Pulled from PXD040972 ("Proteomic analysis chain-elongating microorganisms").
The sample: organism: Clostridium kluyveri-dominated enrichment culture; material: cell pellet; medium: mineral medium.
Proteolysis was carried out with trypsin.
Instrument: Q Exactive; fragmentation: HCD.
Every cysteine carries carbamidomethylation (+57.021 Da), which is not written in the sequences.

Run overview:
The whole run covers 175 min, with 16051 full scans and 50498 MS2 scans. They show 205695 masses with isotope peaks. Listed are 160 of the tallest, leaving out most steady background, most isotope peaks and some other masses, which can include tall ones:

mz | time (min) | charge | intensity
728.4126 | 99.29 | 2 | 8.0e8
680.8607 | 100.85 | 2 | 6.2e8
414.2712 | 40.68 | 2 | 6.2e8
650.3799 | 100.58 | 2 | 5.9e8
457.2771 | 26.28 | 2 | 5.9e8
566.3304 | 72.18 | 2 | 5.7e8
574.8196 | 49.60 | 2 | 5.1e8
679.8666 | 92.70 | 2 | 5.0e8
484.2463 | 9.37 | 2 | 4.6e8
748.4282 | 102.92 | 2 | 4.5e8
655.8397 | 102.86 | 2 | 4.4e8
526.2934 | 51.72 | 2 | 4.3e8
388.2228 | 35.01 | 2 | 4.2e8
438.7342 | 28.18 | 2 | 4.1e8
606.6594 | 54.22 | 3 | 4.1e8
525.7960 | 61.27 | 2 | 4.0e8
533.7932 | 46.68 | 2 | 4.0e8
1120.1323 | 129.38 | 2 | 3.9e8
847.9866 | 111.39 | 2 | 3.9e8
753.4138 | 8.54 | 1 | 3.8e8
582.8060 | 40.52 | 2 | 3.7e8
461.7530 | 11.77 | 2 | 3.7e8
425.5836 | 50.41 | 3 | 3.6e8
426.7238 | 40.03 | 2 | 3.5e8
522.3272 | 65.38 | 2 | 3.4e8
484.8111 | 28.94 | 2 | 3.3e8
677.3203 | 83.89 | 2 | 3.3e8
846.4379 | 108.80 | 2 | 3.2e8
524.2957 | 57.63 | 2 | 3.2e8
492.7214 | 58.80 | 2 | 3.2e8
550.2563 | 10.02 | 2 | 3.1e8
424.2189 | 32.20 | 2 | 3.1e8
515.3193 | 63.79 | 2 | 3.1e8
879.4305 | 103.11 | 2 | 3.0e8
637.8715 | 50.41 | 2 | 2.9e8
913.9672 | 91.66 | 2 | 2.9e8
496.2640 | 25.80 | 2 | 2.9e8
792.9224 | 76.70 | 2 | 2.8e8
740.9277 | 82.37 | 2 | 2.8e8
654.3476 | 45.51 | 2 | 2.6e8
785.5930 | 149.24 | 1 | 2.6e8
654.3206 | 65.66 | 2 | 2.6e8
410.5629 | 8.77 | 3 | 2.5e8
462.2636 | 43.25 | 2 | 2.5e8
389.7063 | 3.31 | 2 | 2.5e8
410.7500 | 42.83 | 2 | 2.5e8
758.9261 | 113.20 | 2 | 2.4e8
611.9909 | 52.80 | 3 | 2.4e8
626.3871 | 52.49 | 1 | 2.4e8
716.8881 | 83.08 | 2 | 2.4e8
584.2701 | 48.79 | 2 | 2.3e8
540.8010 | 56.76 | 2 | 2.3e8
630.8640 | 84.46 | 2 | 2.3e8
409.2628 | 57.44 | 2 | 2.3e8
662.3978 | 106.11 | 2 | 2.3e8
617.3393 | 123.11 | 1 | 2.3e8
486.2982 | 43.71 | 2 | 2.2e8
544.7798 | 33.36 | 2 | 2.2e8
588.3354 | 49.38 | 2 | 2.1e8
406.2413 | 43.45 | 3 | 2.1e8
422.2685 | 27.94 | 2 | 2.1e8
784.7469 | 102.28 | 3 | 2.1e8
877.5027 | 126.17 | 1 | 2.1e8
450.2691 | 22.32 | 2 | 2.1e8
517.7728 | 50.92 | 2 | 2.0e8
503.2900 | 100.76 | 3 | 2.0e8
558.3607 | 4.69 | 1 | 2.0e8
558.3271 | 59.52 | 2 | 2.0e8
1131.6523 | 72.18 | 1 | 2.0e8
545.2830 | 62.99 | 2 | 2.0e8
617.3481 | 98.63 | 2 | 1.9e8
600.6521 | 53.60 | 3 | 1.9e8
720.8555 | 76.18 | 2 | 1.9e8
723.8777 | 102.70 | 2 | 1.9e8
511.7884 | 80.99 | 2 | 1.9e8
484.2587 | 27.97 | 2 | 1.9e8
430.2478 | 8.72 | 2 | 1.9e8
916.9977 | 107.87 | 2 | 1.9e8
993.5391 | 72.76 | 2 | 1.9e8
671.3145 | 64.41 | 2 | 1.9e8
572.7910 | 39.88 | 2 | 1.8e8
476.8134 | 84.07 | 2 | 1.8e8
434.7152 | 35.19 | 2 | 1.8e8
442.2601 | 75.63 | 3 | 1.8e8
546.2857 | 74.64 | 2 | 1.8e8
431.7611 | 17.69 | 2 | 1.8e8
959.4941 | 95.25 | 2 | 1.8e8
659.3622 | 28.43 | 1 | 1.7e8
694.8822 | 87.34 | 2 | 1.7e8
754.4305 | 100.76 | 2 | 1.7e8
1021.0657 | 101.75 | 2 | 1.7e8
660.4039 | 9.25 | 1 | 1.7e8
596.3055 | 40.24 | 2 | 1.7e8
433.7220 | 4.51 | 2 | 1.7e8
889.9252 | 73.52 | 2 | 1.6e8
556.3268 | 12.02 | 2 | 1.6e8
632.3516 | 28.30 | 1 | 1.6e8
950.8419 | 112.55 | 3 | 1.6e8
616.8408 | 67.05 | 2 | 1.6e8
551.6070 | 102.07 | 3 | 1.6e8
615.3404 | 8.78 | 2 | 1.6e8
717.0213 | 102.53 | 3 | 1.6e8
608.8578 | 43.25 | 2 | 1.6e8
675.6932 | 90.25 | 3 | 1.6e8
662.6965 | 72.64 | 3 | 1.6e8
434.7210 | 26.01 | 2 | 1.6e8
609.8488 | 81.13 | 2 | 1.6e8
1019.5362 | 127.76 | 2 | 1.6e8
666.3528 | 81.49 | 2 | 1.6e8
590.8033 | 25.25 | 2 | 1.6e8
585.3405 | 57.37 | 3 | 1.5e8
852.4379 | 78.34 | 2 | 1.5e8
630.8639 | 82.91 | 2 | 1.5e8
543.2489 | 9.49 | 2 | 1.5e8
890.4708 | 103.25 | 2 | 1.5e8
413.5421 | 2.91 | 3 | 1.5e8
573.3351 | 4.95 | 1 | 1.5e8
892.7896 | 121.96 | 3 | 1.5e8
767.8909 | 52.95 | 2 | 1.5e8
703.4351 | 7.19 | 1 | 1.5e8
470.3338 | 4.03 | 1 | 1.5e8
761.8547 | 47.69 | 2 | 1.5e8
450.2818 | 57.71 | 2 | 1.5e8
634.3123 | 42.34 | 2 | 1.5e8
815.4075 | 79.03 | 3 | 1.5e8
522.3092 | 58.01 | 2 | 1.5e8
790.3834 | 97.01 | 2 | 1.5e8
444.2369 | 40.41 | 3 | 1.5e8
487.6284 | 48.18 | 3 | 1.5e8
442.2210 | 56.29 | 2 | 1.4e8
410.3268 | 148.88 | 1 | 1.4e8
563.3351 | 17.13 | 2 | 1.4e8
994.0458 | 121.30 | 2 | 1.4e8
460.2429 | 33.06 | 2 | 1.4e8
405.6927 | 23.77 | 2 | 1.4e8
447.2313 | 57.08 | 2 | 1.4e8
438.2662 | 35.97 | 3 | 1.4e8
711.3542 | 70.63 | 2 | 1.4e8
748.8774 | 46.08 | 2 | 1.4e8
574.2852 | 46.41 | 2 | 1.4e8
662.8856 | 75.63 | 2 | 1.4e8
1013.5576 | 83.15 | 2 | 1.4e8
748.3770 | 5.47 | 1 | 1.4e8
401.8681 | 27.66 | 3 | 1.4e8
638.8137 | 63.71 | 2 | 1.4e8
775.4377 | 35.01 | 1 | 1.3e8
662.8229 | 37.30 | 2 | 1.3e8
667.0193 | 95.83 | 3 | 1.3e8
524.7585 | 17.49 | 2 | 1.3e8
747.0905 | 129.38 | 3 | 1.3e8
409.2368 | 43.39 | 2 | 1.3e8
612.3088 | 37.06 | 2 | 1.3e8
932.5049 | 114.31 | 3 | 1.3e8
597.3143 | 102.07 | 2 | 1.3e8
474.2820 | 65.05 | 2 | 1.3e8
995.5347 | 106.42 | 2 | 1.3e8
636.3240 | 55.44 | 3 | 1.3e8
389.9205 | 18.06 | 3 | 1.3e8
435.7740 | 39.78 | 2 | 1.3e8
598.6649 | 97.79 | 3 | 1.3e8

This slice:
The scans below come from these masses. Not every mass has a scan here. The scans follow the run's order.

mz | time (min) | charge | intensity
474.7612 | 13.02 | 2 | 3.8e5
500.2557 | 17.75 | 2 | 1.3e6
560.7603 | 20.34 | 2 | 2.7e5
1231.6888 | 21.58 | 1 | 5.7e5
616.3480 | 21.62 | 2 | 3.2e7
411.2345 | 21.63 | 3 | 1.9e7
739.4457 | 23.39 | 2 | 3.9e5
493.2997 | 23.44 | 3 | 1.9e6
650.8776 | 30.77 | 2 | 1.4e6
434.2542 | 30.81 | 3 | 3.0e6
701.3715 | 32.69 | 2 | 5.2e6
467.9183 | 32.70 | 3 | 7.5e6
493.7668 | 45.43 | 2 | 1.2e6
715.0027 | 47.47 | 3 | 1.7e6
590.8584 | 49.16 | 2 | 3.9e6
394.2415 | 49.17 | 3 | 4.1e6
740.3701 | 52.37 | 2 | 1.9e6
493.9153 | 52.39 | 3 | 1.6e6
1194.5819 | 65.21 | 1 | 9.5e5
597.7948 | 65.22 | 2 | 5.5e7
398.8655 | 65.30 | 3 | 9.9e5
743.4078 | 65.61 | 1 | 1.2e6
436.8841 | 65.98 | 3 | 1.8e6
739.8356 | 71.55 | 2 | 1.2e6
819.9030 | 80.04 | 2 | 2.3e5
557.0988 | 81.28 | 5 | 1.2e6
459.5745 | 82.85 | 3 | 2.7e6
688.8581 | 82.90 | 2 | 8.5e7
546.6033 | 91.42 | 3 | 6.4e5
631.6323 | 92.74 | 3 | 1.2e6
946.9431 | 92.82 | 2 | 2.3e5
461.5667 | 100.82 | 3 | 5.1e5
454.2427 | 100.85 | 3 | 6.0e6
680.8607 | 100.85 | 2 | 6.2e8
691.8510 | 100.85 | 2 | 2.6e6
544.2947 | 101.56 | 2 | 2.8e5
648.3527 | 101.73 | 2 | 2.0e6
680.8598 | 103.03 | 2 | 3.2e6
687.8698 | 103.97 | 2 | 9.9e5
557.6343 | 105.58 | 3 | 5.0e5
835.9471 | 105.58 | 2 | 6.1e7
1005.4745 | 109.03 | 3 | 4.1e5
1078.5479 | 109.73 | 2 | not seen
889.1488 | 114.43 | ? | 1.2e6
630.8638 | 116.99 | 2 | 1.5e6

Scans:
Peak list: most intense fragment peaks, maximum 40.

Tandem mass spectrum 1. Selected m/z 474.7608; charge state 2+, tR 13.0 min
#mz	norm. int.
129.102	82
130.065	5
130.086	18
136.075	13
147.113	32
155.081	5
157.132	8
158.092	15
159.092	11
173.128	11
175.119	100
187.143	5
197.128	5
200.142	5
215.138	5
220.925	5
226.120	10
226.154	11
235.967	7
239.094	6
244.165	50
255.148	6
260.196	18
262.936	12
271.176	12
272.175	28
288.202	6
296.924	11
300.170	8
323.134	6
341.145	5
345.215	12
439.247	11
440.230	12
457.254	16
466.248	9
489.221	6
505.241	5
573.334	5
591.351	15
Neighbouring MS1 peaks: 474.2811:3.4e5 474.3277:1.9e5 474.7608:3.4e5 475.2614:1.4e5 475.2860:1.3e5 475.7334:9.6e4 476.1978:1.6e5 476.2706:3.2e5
Best hit: DNKFVTPK
Chance of being right: 98%
Matched peaks:
129.102  y1-H2O
130.086  y1-NH3
147.113  y1
226.154  y2-H2O
244.165  y2
341.145  b3-NH3
345.215  y3
466.248  parent-NH3++
505.241  b4
573.334  y5-H2O
591.351  y5

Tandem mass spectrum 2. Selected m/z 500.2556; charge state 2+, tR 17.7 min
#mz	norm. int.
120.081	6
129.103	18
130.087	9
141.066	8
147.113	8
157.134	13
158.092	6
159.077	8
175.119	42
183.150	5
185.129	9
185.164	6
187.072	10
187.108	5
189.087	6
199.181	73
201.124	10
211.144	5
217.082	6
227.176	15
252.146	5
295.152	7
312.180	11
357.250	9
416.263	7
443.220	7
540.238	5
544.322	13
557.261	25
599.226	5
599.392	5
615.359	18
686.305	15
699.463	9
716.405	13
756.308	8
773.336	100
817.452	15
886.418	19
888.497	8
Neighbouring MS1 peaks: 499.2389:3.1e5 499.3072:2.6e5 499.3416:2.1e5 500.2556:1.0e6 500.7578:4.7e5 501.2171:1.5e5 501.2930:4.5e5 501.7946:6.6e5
Best hit: LLSENMHR
Chance of being right: 99%
Matched peaks:
158.092  y1-NH3
175.119  y1
189.087  internal SE-CO
199.181  a2
201.124  internal LS
217.082  internal SE
227.176  b2
295.152  y2-NH3
312.180  y2
443.220  y3
540.238  y4-NH3
557.261  y4
686.305  y5
756.308  y6-NH3
773.336  y6
886.418  y7

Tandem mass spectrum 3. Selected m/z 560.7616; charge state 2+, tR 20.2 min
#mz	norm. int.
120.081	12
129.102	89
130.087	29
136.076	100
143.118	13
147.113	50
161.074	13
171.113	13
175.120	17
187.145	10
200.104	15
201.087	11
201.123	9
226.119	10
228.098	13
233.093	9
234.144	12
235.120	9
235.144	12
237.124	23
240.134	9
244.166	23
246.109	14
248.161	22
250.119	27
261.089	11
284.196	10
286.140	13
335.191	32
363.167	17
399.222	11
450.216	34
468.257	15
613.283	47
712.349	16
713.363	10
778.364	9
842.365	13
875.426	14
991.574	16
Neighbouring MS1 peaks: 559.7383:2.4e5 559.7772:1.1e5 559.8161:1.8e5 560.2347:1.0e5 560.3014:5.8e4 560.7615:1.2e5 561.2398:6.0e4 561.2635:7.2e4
Best hit: SGTYVYN[+0.9840]STK
Chance of being right: 99%
Matched peaks:
129.102  y1-H2O
130.087  y1-NH3
136.076  Y immonium
147.113  y1
228.098  b3-H2O
246.109  b3
248.161  y2
335.191  y3
450.216  y4
613.283  y5
712.349  y6
875.426  y7

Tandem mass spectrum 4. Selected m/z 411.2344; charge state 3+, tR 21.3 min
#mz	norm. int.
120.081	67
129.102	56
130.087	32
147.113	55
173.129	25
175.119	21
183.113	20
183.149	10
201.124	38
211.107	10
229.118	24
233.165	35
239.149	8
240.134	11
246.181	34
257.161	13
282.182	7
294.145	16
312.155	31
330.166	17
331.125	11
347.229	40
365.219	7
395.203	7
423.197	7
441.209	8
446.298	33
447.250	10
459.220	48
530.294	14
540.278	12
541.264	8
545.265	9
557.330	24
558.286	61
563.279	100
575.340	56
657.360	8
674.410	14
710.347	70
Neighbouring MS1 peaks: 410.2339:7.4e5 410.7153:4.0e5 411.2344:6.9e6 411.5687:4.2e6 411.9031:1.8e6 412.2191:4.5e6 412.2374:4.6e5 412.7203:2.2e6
Best hit: KQSDVVEVTVK
Chance of being right: 99%
Matched peaks:
120.081  b2-H2O++
129.102  y1-H2O
130.087  y1-NH3
147.113  y1
173.129  internal VT-CO
183.113  internal VT-H2O
201.124  internal VT
211.107  internal VE-H2O
229.118  internal VE
239.149  b2-H2O
240.134  b2-NH3
246.181  y2
257.161  b2
312.155  internal EVT-H2O
330.166  internal EVT
331.125  internal QSD
347.229  y3
441.209  b4-H2O
446.298  y4
459.220  b4
530.294  a5
540.278  b5-H2O
541.264  b5-NH3
557.330  y5-H2O
558.286  b5
575.340  y5
657.360  b6
674.410  y6

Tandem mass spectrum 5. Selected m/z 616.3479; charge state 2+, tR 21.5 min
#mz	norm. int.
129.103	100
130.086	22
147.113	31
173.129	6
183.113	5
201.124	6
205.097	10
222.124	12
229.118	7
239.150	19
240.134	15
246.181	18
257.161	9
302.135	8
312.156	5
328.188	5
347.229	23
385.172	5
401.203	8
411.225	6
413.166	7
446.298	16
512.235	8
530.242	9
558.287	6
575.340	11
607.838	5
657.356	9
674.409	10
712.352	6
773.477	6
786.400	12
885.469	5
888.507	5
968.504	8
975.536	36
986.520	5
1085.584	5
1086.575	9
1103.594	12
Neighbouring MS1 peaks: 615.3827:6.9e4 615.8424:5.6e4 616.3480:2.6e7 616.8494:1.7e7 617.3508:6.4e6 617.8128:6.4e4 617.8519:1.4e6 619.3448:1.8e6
Same neutral mass as scan 4, in a different charge state and at about the same time. Recurring here: scan 4's b5, b6, y1, y2, y3, y4, y5 and y6.
Best hit: KQSDVVEVTVK
Chance of being right: 99%
Matched peaks:
129.103  y1-H2O
130.086  y1-NH3
147.113  y1
173.129  internal VT-CO
183.113  internal VT-H2O
201.124  internal VT
229.118  internal VE
239.150  b2-H2O
240.134  b2-NH3
246.181  y2
257.161  b2
302.135  internal SDV
328.188  internal VVE
347.229  y3
401.203  internal SDVV
446.298  y4
558.287  b5
575.340  y5
607.838  parent-NH3++
657.356  b6
674.409  y6
773.477  y7
786.400  b7
885.469  b8
888.507  y8
968.504  b9-H2O
975.536  y9
986.520  b9
1085.584  b10
1086.575  y10-NH3
1103.594  y10

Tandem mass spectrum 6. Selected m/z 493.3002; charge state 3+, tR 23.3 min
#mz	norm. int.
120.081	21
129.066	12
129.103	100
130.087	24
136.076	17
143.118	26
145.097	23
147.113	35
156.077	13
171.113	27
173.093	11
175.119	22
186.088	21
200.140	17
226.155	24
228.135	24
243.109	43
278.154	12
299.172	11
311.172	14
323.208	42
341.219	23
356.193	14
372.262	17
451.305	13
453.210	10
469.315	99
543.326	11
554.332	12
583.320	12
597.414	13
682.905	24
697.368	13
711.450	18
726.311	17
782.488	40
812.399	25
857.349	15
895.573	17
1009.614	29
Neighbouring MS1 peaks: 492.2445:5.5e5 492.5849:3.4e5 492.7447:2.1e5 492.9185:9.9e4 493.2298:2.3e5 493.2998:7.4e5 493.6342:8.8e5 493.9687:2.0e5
Best hit: IGGQLNLANKPPKK
Chance of being right: 99%
Matched peaks:
129.103  y1-H2O
130.087  y1-NH3
143.118  a2
147.113  y1
171.113  b2
186.088  internal GQ
200.140  a3
226.155  internal KP
228.135  b3
243.109  internal GGQ
299.172  internal GQL
323.208  internal KPP
341.219  internal LNL
356.193  b4
372.262  y3
451.305  y4-H2O
469.315  y4
583.320  b6
597.414  y5
682.905  y13++
711.450  y6
782.488  y7
895.573  y8
1009.614  y9

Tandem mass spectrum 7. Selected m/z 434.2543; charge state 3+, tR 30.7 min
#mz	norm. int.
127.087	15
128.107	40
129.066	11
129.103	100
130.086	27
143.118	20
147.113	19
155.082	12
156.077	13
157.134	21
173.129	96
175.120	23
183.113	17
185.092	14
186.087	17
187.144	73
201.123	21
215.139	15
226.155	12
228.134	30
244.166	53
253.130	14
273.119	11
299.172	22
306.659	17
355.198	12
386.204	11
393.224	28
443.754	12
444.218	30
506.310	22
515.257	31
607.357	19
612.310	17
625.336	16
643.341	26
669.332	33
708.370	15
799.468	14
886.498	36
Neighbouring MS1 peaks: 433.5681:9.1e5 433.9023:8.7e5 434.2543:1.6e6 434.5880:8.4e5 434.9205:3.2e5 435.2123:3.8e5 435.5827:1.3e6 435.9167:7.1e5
Best hit: VTTLSGGALKEPK
Chance of being right: 90%
Matched peaks:
129.103  y1-H2O
130.086  y1-NH3
147.113  y1
173.129  a2
183.113  b2-H2O
186.087  internal GGA
201.123  b2
226.155  y2-H2O
244.166  y2
273.119  internal SGGA
299.172  internal GGAL
355.198  y3-H2O
443.754  y9++
799.468  y8
886.498  y9

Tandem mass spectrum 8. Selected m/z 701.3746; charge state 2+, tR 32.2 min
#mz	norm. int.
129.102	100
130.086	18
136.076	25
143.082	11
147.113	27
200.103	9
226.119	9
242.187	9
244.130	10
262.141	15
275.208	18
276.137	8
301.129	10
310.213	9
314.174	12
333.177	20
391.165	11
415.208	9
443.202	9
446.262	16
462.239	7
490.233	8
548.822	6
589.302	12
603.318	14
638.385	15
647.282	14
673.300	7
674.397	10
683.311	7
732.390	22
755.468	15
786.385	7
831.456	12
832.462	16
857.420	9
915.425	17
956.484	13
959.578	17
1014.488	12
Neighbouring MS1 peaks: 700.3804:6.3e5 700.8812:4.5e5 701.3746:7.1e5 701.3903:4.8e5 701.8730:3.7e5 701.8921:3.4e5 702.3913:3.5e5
Best hit: KDCTAAPIVIADK
Chance of being right: 99%
Matched peaks:
129.102  y1-H2O
130.086  y1-NH3
147.113  y1
226.119  b2-H2O
244.130  b2
262.141  y2
310.213  internal PIV
333.177  y3
446.262  y4
647.282  b6
755.468  y7
857.420  b8
956.484  b9

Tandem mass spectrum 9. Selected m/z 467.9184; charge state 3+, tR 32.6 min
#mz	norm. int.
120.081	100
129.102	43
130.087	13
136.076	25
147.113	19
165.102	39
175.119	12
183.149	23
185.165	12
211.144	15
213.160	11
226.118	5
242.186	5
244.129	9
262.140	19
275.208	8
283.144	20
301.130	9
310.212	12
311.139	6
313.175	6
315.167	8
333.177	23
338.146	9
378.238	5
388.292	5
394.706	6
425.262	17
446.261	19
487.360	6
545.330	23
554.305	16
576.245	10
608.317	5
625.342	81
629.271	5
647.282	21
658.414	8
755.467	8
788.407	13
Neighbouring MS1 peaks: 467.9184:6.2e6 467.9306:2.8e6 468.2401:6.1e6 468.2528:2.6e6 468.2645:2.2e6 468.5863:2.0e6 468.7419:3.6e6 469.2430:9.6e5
Same neutral mass as scan 8, at another charge and at about the same time. Shared peaks include scan 8's b2, b6, y1, y2, y3, y4 and y7.
Best hit: KDCTAAPIVIADK
Chance of being right: 99%
Matched peaks:
129.102  y1-H2O
130.087  y1-NH3
147.113  y1
226.118  b2-H2O
244.129  b2
262.140  y2
310.212  internal PIV
315.167  y3-H2O
333.177  y3
378.238  y7++
446.261  y4
545.330  y5
576.245  b5
629.271  b6-H2O
647.282  b6
658.414  y6
755.467  y7

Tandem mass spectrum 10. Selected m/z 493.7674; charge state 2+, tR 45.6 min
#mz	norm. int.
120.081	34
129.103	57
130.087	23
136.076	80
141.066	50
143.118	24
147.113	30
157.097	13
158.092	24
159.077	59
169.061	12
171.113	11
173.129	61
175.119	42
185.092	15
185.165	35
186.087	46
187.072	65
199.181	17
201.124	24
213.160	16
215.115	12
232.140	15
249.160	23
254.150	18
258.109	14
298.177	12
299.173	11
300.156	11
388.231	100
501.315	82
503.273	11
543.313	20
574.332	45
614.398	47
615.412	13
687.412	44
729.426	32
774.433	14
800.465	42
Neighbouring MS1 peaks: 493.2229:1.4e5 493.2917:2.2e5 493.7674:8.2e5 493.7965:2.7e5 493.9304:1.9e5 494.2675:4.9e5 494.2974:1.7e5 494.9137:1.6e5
Best hit: GEADLIGVGR
Chance of being right: 99%
Matched peaks:
129.103  internal GV-CO
143.118  internal IG-CO
157.097  internal GV
158.092  y1-NH3
159.077  a2
169.061  b2-H2O
171.113  internal IG
175.119  y1
187.072  b2
215.115  y2-NH3
232.140  y2
258.109  b3
300.156  internal ADL
388.231  y4
501.315  y5
614.398  y6
729.426  y7
800.465  y8

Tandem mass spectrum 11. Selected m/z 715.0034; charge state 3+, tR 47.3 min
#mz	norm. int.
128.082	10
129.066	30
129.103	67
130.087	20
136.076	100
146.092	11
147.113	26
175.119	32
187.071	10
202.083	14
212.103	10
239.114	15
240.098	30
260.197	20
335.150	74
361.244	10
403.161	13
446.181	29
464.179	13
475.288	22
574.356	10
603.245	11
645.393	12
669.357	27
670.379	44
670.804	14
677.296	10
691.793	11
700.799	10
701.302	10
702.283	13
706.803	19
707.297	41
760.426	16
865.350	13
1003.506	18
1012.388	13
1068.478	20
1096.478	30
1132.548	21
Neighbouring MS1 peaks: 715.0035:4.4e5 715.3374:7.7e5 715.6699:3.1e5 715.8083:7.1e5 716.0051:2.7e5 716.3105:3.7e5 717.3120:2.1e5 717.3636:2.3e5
Best hit: QQYGENYKENEDAVNTIK
Chance of being right: 99%
Matched peaks:
129.103  y1-H2O
130.087  y1-NH3
136.076  Y immonium
147.113  y1
239.114  b2-H2O
240.098  b2-NH3
260.197  y2
361.244  y3
403.161  b3-NH3
464.179  internal YGEN
475.288  y4
574.356  y5
645.393  y6
702.283  b6-H2O
760.426  y7
865.350  b7-H2O
1003.506  y9
1132.548  y10

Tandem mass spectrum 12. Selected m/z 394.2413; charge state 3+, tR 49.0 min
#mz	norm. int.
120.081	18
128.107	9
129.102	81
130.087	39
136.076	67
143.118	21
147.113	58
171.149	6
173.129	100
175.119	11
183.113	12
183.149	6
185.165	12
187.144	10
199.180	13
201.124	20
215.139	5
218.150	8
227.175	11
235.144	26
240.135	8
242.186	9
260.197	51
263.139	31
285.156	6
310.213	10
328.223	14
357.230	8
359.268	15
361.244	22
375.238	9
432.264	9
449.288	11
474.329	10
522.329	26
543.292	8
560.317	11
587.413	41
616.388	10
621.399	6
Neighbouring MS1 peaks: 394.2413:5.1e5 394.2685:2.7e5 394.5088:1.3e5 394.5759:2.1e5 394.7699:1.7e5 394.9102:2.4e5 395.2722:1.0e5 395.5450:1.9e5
Best hit: KFVGQVYVLK
Chance of being right: 99%
Matched peaks:
120.081  F immonium
129.102  y1-H2O
130.087  y1-NH3
136.076  Y immonium
147.113  y1
242.186  y2-H2O
260.197  y2
285.156  internal VGQ
357.230  b3-H2O
359.268  y3
375.238  b3
432.264  b4
522.329  y4
543.292  b5-NH3
560.317  b5
621.399  y5

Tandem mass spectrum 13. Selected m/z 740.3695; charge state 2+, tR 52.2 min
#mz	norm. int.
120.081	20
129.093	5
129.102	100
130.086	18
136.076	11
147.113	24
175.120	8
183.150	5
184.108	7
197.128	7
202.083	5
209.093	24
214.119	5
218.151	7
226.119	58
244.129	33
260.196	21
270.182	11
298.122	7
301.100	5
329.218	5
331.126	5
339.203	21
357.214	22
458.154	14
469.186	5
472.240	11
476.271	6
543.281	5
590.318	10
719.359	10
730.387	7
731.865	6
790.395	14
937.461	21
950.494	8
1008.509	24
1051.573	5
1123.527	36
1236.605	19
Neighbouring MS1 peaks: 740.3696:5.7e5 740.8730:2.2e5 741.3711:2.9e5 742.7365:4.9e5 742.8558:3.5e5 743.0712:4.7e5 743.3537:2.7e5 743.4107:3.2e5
Best hit: DKIDAFAENSEIK
Chance of being right: 99%
Matched peaks:
120.081  F immonium
129.102  y1-H2O
130.086  y1-NH3
147.113  y1
202.083  internal NS
226.119  b2-H2O
244.129  b2
260.196  y2
329.218  a3
331.126  internal ENS
339.203  b3-H2O
357.214  b3
472.240  b4
476.271  y4
543.281  b5
590.318  y5
719.359  y6
731.865  parent-NH3++
790.395  y7
937.461  y8
1008.509  y9
1123.527  y10
1236.605  y11

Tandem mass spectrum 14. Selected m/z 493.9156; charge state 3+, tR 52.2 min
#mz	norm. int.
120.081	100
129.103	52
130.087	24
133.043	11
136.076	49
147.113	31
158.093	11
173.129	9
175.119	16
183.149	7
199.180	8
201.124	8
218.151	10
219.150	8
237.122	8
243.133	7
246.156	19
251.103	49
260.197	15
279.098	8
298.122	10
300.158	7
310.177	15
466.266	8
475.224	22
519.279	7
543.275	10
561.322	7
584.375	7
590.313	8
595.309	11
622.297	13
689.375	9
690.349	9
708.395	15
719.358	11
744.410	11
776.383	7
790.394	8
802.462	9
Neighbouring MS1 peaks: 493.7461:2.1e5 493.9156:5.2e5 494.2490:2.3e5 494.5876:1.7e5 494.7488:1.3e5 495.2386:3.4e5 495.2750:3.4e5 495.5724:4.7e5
The same neutral mass as scan 13, in a different charge state and at about the same time. Shared peaks include scan 13's b5, y1, y2, y5, y6 and y7.
Best hit: DKIDAFAENSEIK
Chance of being right: 99%
Matched peaks:
120.081  F immonium
129.103  y1-H2O
130.087  y1-NH3
147.113  y1
260.197  y2
300.158  internal IDA
543.275  b5
590.313  y5
690.349  b6
719.358  y6
790.394  y7

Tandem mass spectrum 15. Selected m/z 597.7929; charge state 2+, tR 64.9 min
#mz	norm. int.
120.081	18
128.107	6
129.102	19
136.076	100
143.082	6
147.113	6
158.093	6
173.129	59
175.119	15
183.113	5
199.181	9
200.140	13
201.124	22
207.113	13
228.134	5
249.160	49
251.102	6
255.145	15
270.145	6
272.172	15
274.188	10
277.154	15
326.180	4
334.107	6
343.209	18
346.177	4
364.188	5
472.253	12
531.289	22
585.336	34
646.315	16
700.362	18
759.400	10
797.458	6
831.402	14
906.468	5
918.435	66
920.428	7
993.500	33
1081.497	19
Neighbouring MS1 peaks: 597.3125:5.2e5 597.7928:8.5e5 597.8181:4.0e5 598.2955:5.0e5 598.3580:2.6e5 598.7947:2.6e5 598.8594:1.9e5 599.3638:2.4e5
Best hit: IYSMDIEAPR
Chance of being right: 99%
Matched peaks:
136.076  Y immonium
158.093  y1-NH3
175.119  y1
249.160  a2
251.102  internal YS
255.145  y2-NH3
272.172  y2
277.154  b2
326.180  y3-NH3
334.107  internal SMD
343.209  y3
346.177  b3-H2O
364.188  b3
472.253  y4
585.336  y5
700.362  y6
831.402  y7
918.435  y8
1081.497  y9

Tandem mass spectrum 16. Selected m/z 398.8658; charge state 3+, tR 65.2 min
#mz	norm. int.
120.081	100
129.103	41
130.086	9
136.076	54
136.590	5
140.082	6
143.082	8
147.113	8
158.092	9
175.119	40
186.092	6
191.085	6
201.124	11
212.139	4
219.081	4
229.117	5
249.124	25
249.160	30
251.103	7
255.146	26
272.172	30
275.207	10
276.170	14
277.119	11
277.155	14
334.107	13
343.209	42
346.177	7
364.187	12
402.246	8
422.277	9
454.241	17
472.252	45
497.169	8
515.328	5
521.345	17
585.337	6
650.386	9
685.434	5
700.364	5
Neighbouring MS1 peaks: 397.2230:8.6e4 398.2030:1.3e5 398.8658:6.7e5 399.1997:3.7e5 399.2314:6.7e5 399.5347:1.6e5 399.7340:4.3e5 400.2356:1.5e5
Same neutral mass as scan 15, at another charge and at about the same time. The peaks in common include that scan's b2, b3, y1, y2, y3, y4, y5 and y6.
Best hit: IYSMDIEAPR
Chance of being right: 99%
Matched peaks:
136.076  Y immonium
136.590  y2++
158.092  y1-NH3
175.119  y1
191.085  internal SM-CO
201.124  internal DI-CO
219.081  internal SM
229.117  internal DI
249.160  a2
251.103  internal YS
255.146  y2-NH3
272.172  y2
277.155  b2
334.107  internal SMD
343.209  y3
346.177  b3-H2O
364.187  b3
454.241  y4-H2O
472.252  y4
497.169  internal YSMD
585.337  y5
700.364  y6

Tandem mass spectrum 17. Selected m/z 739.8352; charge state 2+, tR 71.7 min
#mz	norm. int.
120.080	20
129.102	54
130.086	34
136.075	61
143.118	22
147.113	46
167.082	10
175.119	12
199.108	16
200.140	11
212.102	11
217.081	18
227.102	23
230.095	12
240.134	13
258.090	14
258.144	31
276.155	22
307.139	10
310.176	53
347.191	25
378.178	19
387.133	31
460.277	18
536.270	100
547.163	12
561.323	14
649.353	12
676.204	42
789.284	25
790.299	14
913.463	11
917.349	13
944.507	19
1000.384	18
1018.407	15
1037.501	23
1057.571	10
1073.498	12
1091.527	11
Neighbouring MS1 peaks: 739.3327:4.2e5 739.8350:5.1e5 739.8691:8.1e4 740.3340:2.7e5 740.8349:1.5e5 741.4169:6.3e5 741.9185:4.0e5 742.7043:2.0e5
Best hit: AGGGYCTYIPEYK
Chance of being right: 95%
Matched peaks:
129.102  y1-H2O
130.086  y1-NH3
136.075  Y immonium
147.113  y1
310.176  y2
536.270  y4
649.353  y5
913.463  y7
1073.498  y8

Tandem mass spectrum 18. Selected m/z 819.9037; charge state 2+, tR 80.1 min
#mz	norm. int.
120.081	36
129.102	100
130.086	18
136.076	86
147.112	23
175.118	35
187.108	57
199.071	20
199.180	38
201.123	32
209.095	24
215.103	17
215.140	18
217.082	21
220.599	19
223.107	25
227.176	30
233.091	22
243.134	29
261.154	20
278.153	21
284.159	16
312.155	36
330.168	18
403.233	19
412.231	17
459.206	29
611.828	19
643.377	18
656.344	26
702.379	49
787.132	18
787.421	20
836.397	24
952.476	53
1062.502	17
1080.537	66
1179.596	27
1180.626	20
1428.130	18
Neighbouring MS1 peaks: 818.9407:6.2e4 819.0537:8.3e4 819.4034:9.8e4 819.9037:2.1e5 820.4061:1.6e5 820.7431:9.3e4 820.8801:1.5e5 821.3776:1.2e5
Best hit: ESIEVQSYGIEVER with an M+1 precursor
Chance of being right: 99%
Matched peaks:
136.076  Y immonium
175.118  y1
199.071  b2-H2O
217.082  b2
312.155  b3-H2O
330.168  b3
403.233  y3
459.206  b4
702.379  y6
952.476  y8
1062.502  y9-H2O
1080.537  y9
1179.596  y10

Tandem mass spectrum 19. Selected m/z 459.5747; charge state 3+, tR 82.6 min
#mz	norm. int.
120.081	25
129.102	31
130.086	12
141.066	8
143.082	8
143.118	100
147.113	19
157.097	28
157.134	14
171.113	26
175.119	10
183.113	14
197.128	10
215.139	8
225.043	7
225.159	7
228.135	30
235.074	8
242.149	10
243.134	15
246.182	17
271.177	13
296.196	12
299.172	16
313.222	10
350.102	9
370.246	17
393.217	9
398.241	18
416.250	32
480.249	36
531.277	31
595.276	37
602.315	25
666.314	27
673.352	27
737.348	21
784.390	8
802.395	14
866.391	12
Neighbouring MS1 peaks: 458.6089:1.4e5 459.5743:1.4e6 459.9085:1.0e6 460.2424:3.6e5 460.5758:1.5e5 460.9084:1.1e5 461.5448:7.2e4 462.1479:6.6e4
Best hit: GLVGAIEAADSM[+15.9949]VK
Chance of being right: 99%
Matched peaks:
129.102  y1-H2O
130.086  y1-NH3
143.082  internal AA
143.118  a2
147.113  y1
157.097  internal VG
171.113  b2
215.139  internal IE-CO
228.135  internal VGA
235.074  internal SM[+15.9949]
242.149  internal GAI
243.134  internal IE
246.182  y2
350.102  internal DSM[+15.9949]
370.246  a5
393.217  y3
398.241  b5
416.250  y4-CH4SO
480.249  y4
531.277  y5-CH4SO
595.276  y5
602.315  y6-CH4SO
666.314  y6
673.352  y7-CH4SO
737.348  y7
802.395  y8-CH4SO
866.391  y8

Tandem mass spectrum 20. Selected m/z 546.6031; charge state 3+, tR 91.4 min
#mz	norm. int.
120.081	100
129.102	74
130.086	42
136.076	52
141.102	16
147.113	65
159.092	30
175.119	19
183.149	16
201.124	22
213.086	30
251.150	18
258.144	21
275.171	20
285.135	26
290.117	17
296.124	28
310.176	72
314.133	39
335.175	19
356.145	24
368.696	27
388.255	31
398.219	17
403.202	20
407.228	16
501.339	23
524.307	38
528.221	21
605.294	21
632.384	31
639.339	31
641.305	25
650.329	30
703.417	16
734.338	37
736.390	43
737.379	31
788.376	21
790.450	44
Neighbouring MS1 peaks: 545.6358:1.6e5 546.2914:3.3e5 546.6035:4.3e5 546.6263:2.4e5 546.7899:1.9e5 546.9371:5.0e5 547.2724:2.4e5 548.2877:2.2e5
Best hit: GGEFHLFNPDTIYK
Chance of being right: 99%
Matched peaks:
120.081  F immonium
129.102  y1-H2O
130.086  y1-NH3
136.076  Y immonium
147.113  y1
213.086  internal PD
251.150  internal HL
285.135  internal FH
296.124  internal PDT-H2O
310.176  y2
314.133  internal PDT
368.696  y6++
398.219  internal FHL
524.307  y4
528.221  b5
639.339  y5
641.305  b6
736.390  y6
788.376  b7

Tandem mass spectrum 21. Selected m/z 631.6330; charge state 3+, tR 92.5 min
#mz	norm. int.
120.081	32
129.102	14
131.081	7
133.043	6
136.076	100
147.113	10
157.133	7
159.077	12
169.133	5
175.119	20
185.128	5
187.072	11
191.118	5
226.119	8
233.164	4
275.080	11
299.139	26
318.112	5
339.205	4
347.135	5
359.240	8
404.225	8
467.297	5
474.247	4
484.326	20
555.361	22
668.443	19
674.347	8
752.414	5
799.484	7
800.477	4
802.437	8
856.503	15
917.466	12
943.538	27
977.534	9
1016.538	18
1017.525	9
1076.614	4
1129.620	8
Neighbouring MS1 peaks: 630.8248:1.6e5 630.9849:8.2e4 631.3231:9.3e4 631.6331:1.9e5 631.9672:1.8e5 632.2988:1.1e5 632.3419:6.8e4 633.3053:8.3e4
Best hit: YYGGCYIVDKAEDLAR
Chance of being right: 90%
Matched peaks:
133.043  C(cam) immonium
136.076  Y immonium
157.133  internal LA-CO
175.119  y1
185.128  internal LA
275.080  internal GGC
299.139  a2
359.240  y3
674.347  y6
802.437  y7
917.466  y8
1016.538  y9
1129.620  y10

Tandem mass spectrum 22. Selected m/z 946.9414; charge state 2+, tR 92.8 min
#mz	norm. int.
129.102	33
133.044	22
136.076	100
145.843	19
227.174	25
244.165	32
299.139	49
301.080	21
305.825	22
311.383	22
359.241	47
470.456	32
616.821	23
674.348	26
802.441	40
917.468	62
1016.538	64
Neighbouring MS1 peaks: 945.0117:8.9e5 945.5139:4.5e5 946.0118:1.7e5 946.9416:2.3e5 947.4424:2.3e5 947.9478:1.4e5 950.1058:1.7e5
Same neutral mass as scan 21, in a different charge state and at about the same time. The peaks in common include that scan's y3, y6, y7, y8 and y9.
Best hit: YYGGCYIVDKAEDLAR
Chance of being right: 90%
Matched peaks:
133.044  C(cam) immonium
136.076  Y immonium
299.139  a2
359.241  y3
674.348  y6
802.441  y7
917.468  y8
1016.538  y9

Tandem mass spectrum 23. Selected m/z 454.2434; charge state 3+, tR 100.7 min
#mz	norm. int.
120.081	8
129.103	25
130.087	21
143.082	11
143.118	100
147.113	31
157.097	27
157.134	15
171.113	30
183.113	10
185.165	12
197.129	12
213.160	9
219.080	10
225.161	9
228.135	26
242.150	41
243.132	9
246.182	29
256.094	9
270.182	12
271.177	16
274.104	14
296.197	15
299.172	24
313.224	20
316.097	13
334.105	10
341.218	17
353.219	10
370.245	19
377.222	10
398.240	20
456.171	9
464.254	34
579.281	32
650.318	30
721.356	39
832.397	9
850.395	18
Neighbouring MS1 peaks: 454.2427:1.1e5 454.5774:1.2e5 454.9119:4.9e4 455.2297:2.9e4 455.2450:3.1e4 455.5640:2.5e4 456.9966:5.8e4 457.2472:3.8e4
Relative to scan 19, the neutral mass is about 15.99 Da lighter. Shared peaks include scan 19's b2, b5, y1 and y2. Shifted by that mass: scan 19's y3 to 377.222, y4 to 464.254, y5 to 579.281, y6 to 650.318, y7 to 721.356.
Best hit: GLVGAIEAADSMVK
Chance of being right: 99%
Matched peaks:
129.103  y1-H2O
130.087  y1-NH3
143.082  internal AA
143.118  a2
147.113  y1
157.097  internal VG
171.113  b2
185.165  internal LV-CO
213.160  internal LV
219.080  internal SM
228.135  internal VGA
242.150  internal GAI
243.132  internal IE
246.182  y2
256.094  internal ADS-H2O
270.182  b3
274.104  internal ADS
316.097  internal DSM-H2O
334.105  internal DSM
341.218  internal LVGA
370.245  a5
377.222  y3
398.240  b5
464.254  y4
579.281  y5
650.318  y6
721.356  y7
850.395  y8

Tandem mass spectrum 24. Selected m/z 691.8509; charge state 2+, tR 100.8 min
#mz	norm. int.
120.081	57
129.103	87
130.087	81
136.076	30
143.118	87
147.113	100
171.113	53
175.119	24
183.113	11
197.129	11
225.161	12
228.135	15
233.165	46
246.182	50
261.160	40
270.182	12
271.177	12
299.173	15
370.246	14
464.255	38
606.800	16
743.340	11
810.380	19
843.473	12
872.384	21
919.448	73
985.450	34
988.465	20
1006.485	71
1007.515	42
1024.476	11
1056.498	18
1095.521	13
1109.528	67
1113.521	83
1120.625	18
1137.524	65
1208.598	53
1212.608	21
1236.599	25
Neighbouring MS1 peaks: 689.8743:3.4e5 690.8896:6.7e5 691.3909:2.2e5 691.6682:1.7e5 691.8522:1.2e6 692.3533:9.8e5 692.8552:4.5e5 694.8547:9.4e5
Relative to scan 23, this peptide measures about 21.98 Da heavier. The peaks in common include that scan's b2, b3, y1, y2 and y4. Moved by the same mass: that scan's y7 to 743.340, y8 to 872.384.
Best hit: GLVGAIEAADSMVK with a sodium ion in place of a proton (+21.982 Da) (unlocalised)
Chance of being right: 90%
Matched peaks:
129.103  y1-H2O
130.087  y1-NH3
143.118  a2
147.113  y1
171.113  b2
228.135  internal VGA
246.182  y2
270.182  b3
464.255  y4
606.800  y12++
743.340  y7
872.384  y8
919.448  b10
988.465  b11-H2O
1006.485  b11
1056.498  y10
1095.521  y11-H2O
1109.528  a12
1113.521  y11
1137.524  b12
1208.598  a13
1236.599  b13

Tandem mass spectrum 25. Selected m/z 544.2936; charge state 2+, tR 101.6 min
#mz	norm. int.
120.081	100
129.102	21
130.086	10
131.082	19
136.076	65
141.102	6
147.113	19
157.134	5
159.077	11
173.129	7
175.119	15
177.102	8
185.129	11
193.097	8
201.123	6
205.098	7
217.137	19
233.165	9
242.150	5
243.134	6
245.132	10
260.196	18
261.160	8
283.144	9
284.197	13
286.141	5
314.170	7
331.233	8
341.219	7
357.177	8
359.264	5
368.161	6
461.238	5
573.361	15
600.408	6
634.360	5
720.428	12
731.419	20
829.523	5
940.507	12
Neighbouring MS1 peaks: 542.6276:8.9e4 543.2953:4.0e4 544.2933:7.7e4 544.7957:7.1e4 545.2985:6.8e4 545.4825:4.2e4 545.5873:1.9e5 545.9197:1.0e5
Best hit: FGYFLEALK
Chance of being right: 99%
Matched peaks:
120.081  F immonium
129.102  y1-H2O
130.086  y1-NH3
136.076  Y immonium
147.113  y1
157.134  internal AL-CO
177.102  a2
185.129  internal AL
205.098  b2
233.165  internal FL-CO
243.134  internal LE
260.196  y2
261.160  internal FL
314.170  internal LEA
331.233  y3
368.161  b3
461.238  internal FLEA
573.361  y5
720.428  y6
940.507  y8

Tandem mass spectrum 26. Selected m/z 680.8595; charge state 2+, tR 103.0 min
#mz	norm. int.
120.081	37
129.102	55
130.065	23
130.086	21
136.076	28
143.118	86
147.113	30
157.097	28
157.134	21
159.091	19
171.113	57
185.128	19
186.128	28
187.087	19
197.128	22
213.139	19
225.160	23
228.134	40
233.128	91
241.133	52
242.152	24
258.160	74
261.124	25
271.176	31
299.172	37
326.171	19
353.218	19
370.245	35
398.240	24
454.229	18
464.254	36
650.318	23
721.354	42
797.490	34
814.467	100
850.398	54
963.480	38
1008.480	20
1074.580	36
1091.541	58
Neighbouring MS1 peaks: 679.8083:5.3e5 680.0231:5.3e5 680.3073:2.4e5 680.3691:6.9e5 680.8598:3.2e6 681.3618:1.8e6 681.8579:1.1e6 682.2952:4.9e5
The same neutral mass as scan 23, in a different charge state, but 2 min later. Recurring here: scan 23's b2, b5, y1, y4, y6, y7 and y8.
Best hit: GLVGAIEAADSMVK
Chance of being right: 99%
Matched peaks:
129.102  y1-H2O
130.086  y1-NH3
143.118  a2
147.113  y1
171.113  b2
228.134  internal VGA
242.152  internal GAI
370.245  a5
398.240  b5
464.254  y4
650.318  y6
721.354  y7
850.398  y8
963.480  y9
1091.541  y11

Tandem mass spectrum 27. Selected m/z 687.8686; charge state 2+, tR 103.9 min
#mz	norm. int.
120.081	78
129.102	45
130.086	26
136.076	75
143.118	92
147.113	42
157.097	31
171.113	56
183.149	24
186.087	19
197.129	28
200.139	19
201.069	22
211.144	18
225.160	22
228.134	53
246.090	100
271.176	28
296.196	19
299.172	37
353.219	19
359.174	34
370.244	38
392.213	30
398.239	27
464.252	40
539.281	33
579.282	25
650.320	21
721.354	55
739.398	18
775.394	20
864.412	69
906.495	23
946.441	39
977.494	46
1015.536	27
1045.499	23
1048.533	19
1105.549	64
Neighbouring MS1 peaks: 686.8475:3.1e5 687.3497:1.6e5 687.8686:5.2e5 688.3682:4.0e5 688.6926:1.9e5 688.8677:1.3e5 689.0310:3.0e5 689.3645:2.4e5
Compared with scan 23, this peptide measures about 14.01 Da heavier. The peaks in common include that scan's b2, b5, y1, y4, y5, y6 and y7. Shifted by that mass: scan 23's y8 to 864.412.
Best hit: GLVGAIE[+14.0157]AADSMVK
Chance of being right: 90%
Matched peaks:
129.102  y1-H2O
130.086  y1-NH3
143.118  a2
147.113  y1
171.113  b2
228.134  internal VGA
370.244  a5
398.239  b5
464.252  y4
579.282  y5
650.320  y6
721.354  y7
864.412  y8
977.494  y9
1048.533  y10
1105.549  y11

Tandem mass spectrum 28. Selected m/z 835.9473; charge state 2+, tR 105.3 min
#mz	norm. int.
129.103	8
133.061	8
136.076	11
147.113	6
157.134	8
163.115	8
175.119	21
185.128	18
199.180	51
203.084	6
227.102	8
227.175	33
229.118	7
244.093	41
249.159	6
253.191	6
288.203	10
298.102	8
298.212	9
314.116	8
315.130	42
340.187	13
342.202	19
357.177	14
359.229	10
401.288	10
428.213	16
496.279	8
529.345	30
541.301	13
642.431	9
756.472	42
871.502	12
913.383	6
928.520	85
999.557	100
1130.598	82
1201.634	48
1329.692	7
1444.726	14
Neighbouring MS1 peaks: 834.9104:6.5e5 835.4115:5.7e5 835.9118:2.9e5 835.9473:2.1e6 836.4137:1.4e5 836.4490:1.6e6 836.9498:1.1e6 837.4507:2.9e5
Best hit: LLDQAMAGDNIGALLR
Chance of being right: 99%
Matched peaks:
157.134  internal AL-CO
175.119  y1
185.128  internal AL
199.180  a2
203.084  internal AM
227.175  b2
229.118  internal LD
244.093  internal DQ
288.203  y2
298.212  internal ALL
315.130  internal DQA
342.202  b3
357.177  internal LDQ
401.288  y3
428.213  internal LDQA
529.345  y5
541.301  b5
642.431  y6
756.472  y7
871.502  y8
928.520  y9
999.557  y10
1130.598  y11
1201.634  y12
1329.692  y13
1444.726  y14

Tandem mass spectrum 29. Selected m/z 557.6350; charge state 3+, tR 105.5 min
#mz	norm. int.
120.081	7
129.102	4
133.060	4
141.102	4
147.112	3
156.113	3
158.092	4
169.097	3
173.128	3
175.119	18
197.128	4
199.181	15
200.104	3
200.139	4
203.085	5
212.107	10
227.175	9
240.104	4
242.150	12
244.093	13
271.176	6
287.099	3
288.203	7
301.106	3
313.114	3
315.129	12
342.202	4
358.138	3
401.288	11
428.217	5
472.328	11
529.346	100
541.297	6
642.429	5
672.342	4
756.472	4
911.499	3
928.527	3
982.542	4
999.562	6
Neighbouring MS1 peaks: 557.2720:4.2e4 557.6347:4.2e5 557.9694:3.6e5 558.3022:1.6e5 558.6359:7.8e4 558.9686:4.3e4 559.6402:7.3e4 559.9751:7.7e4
The same neutral mass as scan 28, in a different charge state and at about the same time. The peaks in common include that scan's y1, y2, y3, y5, y6, y7, y9 and y10.
Best hit: LLDQAMAGDNIGALLR
Chance of being right: 99%
Matched peaks:
158.092  y1-NH3
175.119  y1
199.181  a2
200.104  internal QA
203.085  internal AM
227.175  b2
242.150  internal IGA
244.093  internal DQ
271.176  y2-NH3
287.099  internal GDN
288.203  y2
315.129  internal DQA
342.202  b3
358.138  internal AGDN
401.288  y3
428.217  internal LDQA
472.328  y4
529.346  y5
541.297  b5
642.429  y6
672.342  b6
756.472  y7
911.499  y9-NH3
928.527  y9
982.542  y10-NH3
999.562  y10

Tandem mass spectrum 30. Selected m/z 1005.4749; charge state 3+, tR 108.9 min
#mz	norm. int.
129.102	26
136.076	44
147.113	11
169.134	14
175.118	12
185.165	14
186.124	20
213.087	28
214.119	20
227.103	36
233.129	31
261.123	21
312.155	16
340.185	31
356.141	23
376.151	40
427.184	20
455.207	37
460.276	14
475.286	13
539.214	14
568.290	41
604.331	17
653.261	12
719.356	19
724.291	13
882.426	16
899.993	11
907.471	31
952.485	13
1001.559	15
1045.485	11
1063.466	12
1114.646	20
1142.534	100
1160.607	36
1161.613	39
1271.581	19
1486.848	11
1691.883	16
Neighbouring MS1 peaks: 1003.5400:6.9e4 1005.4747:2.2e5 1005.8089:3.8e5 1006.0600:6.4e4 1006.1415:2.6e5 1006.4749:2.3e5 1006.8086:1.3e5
Best hit: MSHVLPELPYDYNALEPYYDEQTVK
Chance of being right: 99%
Matched peaks:
129.102  y1-H2O
136.076  Y immonium
147.113  y1
227.103  internal PE
233.129  internal PY-CO
261.123  internal PY
340.185  internal LPE
356.141  b3
376.151  internal PYD
455.207  b4
475.286  y4
539.214  internal PYDY
568.290  b5
604.331  y5
653.261  internal PYDYN
719.356  y6
724.291  internal PYDYNA
882.426  y7
907.471  b8
1045.485  y8
1142.534  y9
1271.581  y10

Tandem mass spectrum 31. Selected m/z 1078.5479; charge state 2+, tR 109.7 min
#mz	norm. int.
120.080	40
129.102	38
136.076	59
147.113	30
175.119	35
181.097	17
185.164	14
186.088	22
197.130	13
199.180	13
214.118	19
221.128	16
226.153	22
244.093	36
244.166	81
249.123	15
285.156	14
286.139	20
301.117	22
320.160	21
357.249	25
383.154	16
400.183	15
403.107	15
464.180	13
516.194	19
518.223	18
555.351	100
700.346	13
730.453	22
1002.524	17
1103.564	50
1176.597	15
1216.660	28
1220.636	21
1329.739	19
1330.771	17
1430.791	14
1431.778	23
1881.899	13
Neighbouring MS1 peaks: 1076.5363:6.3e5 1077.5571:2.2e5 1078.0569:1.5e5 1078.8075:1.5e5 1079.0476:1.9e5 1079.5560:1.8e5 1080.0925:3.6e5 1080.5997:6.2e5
Best hit: VNEGYYTLITFNADPTLPK
Chance of being right: 99%
Matched peaks:
120.080  F immonium
129.102  y1-H2O
136.076  Y immonium
147.113  y1
186.088  internal NA
214.118  b2
221.128  internal TF-CO
226.153  y2-H2O
244.093  internal NE
244.166  y2
249.123  internal TF
357.249  y3
383.154  b4-NH3
400.183  b4
464.180  internal NEGY
555.351  y5
1002.524  y9
1103.564  y10
1216.660  y11
1329.739  y12
1430.791  y13

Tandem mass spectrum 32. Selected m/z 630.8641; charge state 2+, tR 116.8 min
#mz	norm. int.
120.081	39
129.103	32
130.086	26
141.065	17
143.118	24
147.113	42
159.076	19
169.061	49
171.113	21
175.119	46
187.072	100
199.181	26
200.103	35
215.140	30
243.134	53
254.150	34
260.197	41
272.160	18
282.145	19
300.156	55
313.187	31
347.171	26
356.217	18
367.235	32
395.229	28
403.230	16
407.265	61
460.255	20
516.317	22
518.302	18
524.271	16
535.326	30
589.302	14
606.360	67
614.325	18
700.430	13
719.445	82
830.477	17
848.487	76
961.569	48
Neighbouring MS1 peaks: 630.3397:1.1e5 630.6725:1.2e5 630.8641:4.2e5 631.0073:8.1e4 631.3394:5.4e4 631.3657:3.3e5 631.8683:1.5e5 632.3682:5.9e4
Best hit: EGLLELAQFLK
Chance of being right: 99%
Matched peaks:
120.081  F immonium
129.103  y1-H2O
130.086  y1-NH3
143.118  internal GL-CO
147.113  y1
159.076  a2
169.061  b2-H2O
171.113  internal GL
187.072  b2
200.103  internal AQ
215.140  internal LE-CO
243.134  internal LE
260.197  y2
272.160  a3
282.145  b3-H2O
300.156  b3
313.187  internal LAQ
347.171  internal AQF
356.217  internal LLE
395.229  b4-H2O
407.265  y3
460.255  internal LAQF
518.302  y4-NH3
524.271  b5-H2O
535.326  y4
606.360  y5
719.445  y6
830.477  y7-H2O
848.487  y7
961.569  y8

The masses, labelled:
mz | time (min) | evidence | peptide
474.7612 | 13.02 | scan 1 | DNKFVTPK
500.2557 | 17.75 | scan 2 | LLSENMHR
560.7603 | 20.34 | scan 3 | SGTYVYN[+0.9840]STK
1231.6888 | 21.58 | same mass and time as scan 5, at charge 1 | KQSDVVEVTVK
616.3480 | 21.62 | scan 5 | KQSDVVEVTVK
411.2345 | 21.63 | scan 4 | KQSDVVEVTVK
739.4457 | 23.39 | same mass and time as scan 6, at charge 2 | IGGQLNLANKPPKK
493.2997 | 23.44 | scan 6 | IGGQLNLANKPPKK
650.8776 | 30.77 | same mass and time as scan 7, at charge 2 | VTTLSGGALKEPK
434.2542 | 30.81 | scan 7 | VTTLSGGALKEPK
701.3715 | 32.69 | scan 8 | KDCTAAPIVIADK
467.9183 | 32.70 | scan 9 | KDCTAAPIVIADK
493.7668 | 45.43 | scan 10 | GEADLIGVGR
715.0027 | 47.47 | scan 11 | QQYGENYKENEDAVNTIK
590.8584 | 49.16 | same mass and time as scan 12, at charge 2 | KFVGQVYVLK
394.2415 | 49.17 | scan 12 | KFVGQVYVLK
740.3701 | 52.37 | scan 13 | DKIDAFAENSEIK
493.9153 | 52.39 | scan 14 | DKIDAFAENSEIK
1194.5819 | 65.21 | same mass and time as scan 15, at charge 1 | IYSMDIEAPR
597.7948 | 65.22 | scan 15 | IYSMDIEAPR
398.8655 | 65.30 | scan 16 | IYSMDIEAPR
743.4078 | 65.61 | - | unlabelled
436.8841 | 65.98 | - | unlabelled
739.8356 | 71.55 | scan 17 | AGGGYCTYIPEYK
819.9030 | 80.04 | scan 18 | ESIEVQSYGIEVER with an M+1 precursor
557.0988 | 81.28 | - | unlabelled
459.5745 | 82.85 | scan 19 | GLVGAIEAADSM[+15.9949]VK
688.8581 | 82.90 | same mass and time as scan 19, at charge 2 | GLVGAIEAADSM[+15.9949]VK
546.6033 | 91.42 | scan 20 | GGEFHLFNPDTIYK
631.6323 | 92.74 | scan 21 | YYGGCYIVDKAEDLAR
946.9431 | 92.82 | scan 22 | YYGGCYIVDKAEDLAR
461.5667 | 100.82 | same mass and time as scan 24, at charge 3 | GLVGAIEAADSMVK with a sodium ion in place of a proton (+21.982 Da) (unlocalised)
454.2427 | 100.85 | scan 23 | GLVGAIEAADSMVK
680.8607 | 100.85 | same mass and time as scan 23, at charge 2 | GLVGAIEAADSMVK
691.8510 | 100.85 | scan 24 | GLVGAIEAADSMVK + a sodium ion in place of a proton (+21.982 Da) (site open)
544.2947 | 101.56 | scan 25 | FGYFLEALK
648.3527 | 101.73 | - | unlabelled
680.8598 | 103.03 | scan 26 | GLVGAIEAADSMVK
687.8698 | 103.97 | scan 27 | GLVGAIE[+14.0157]AADSMVK
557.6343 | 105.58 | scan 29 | LLDQAMAGDNIGALLR
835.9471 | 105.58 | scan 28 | LLDQAMAGDNIGALLR
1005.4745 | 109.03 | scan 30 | MSHVLPELPYDYNALEPYYDEQTVK
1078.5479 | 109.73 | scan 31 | VNEGYYTLITFNADPTLPK
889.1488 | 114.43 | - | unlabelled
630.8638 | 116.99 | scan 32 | EGLLELAQFLK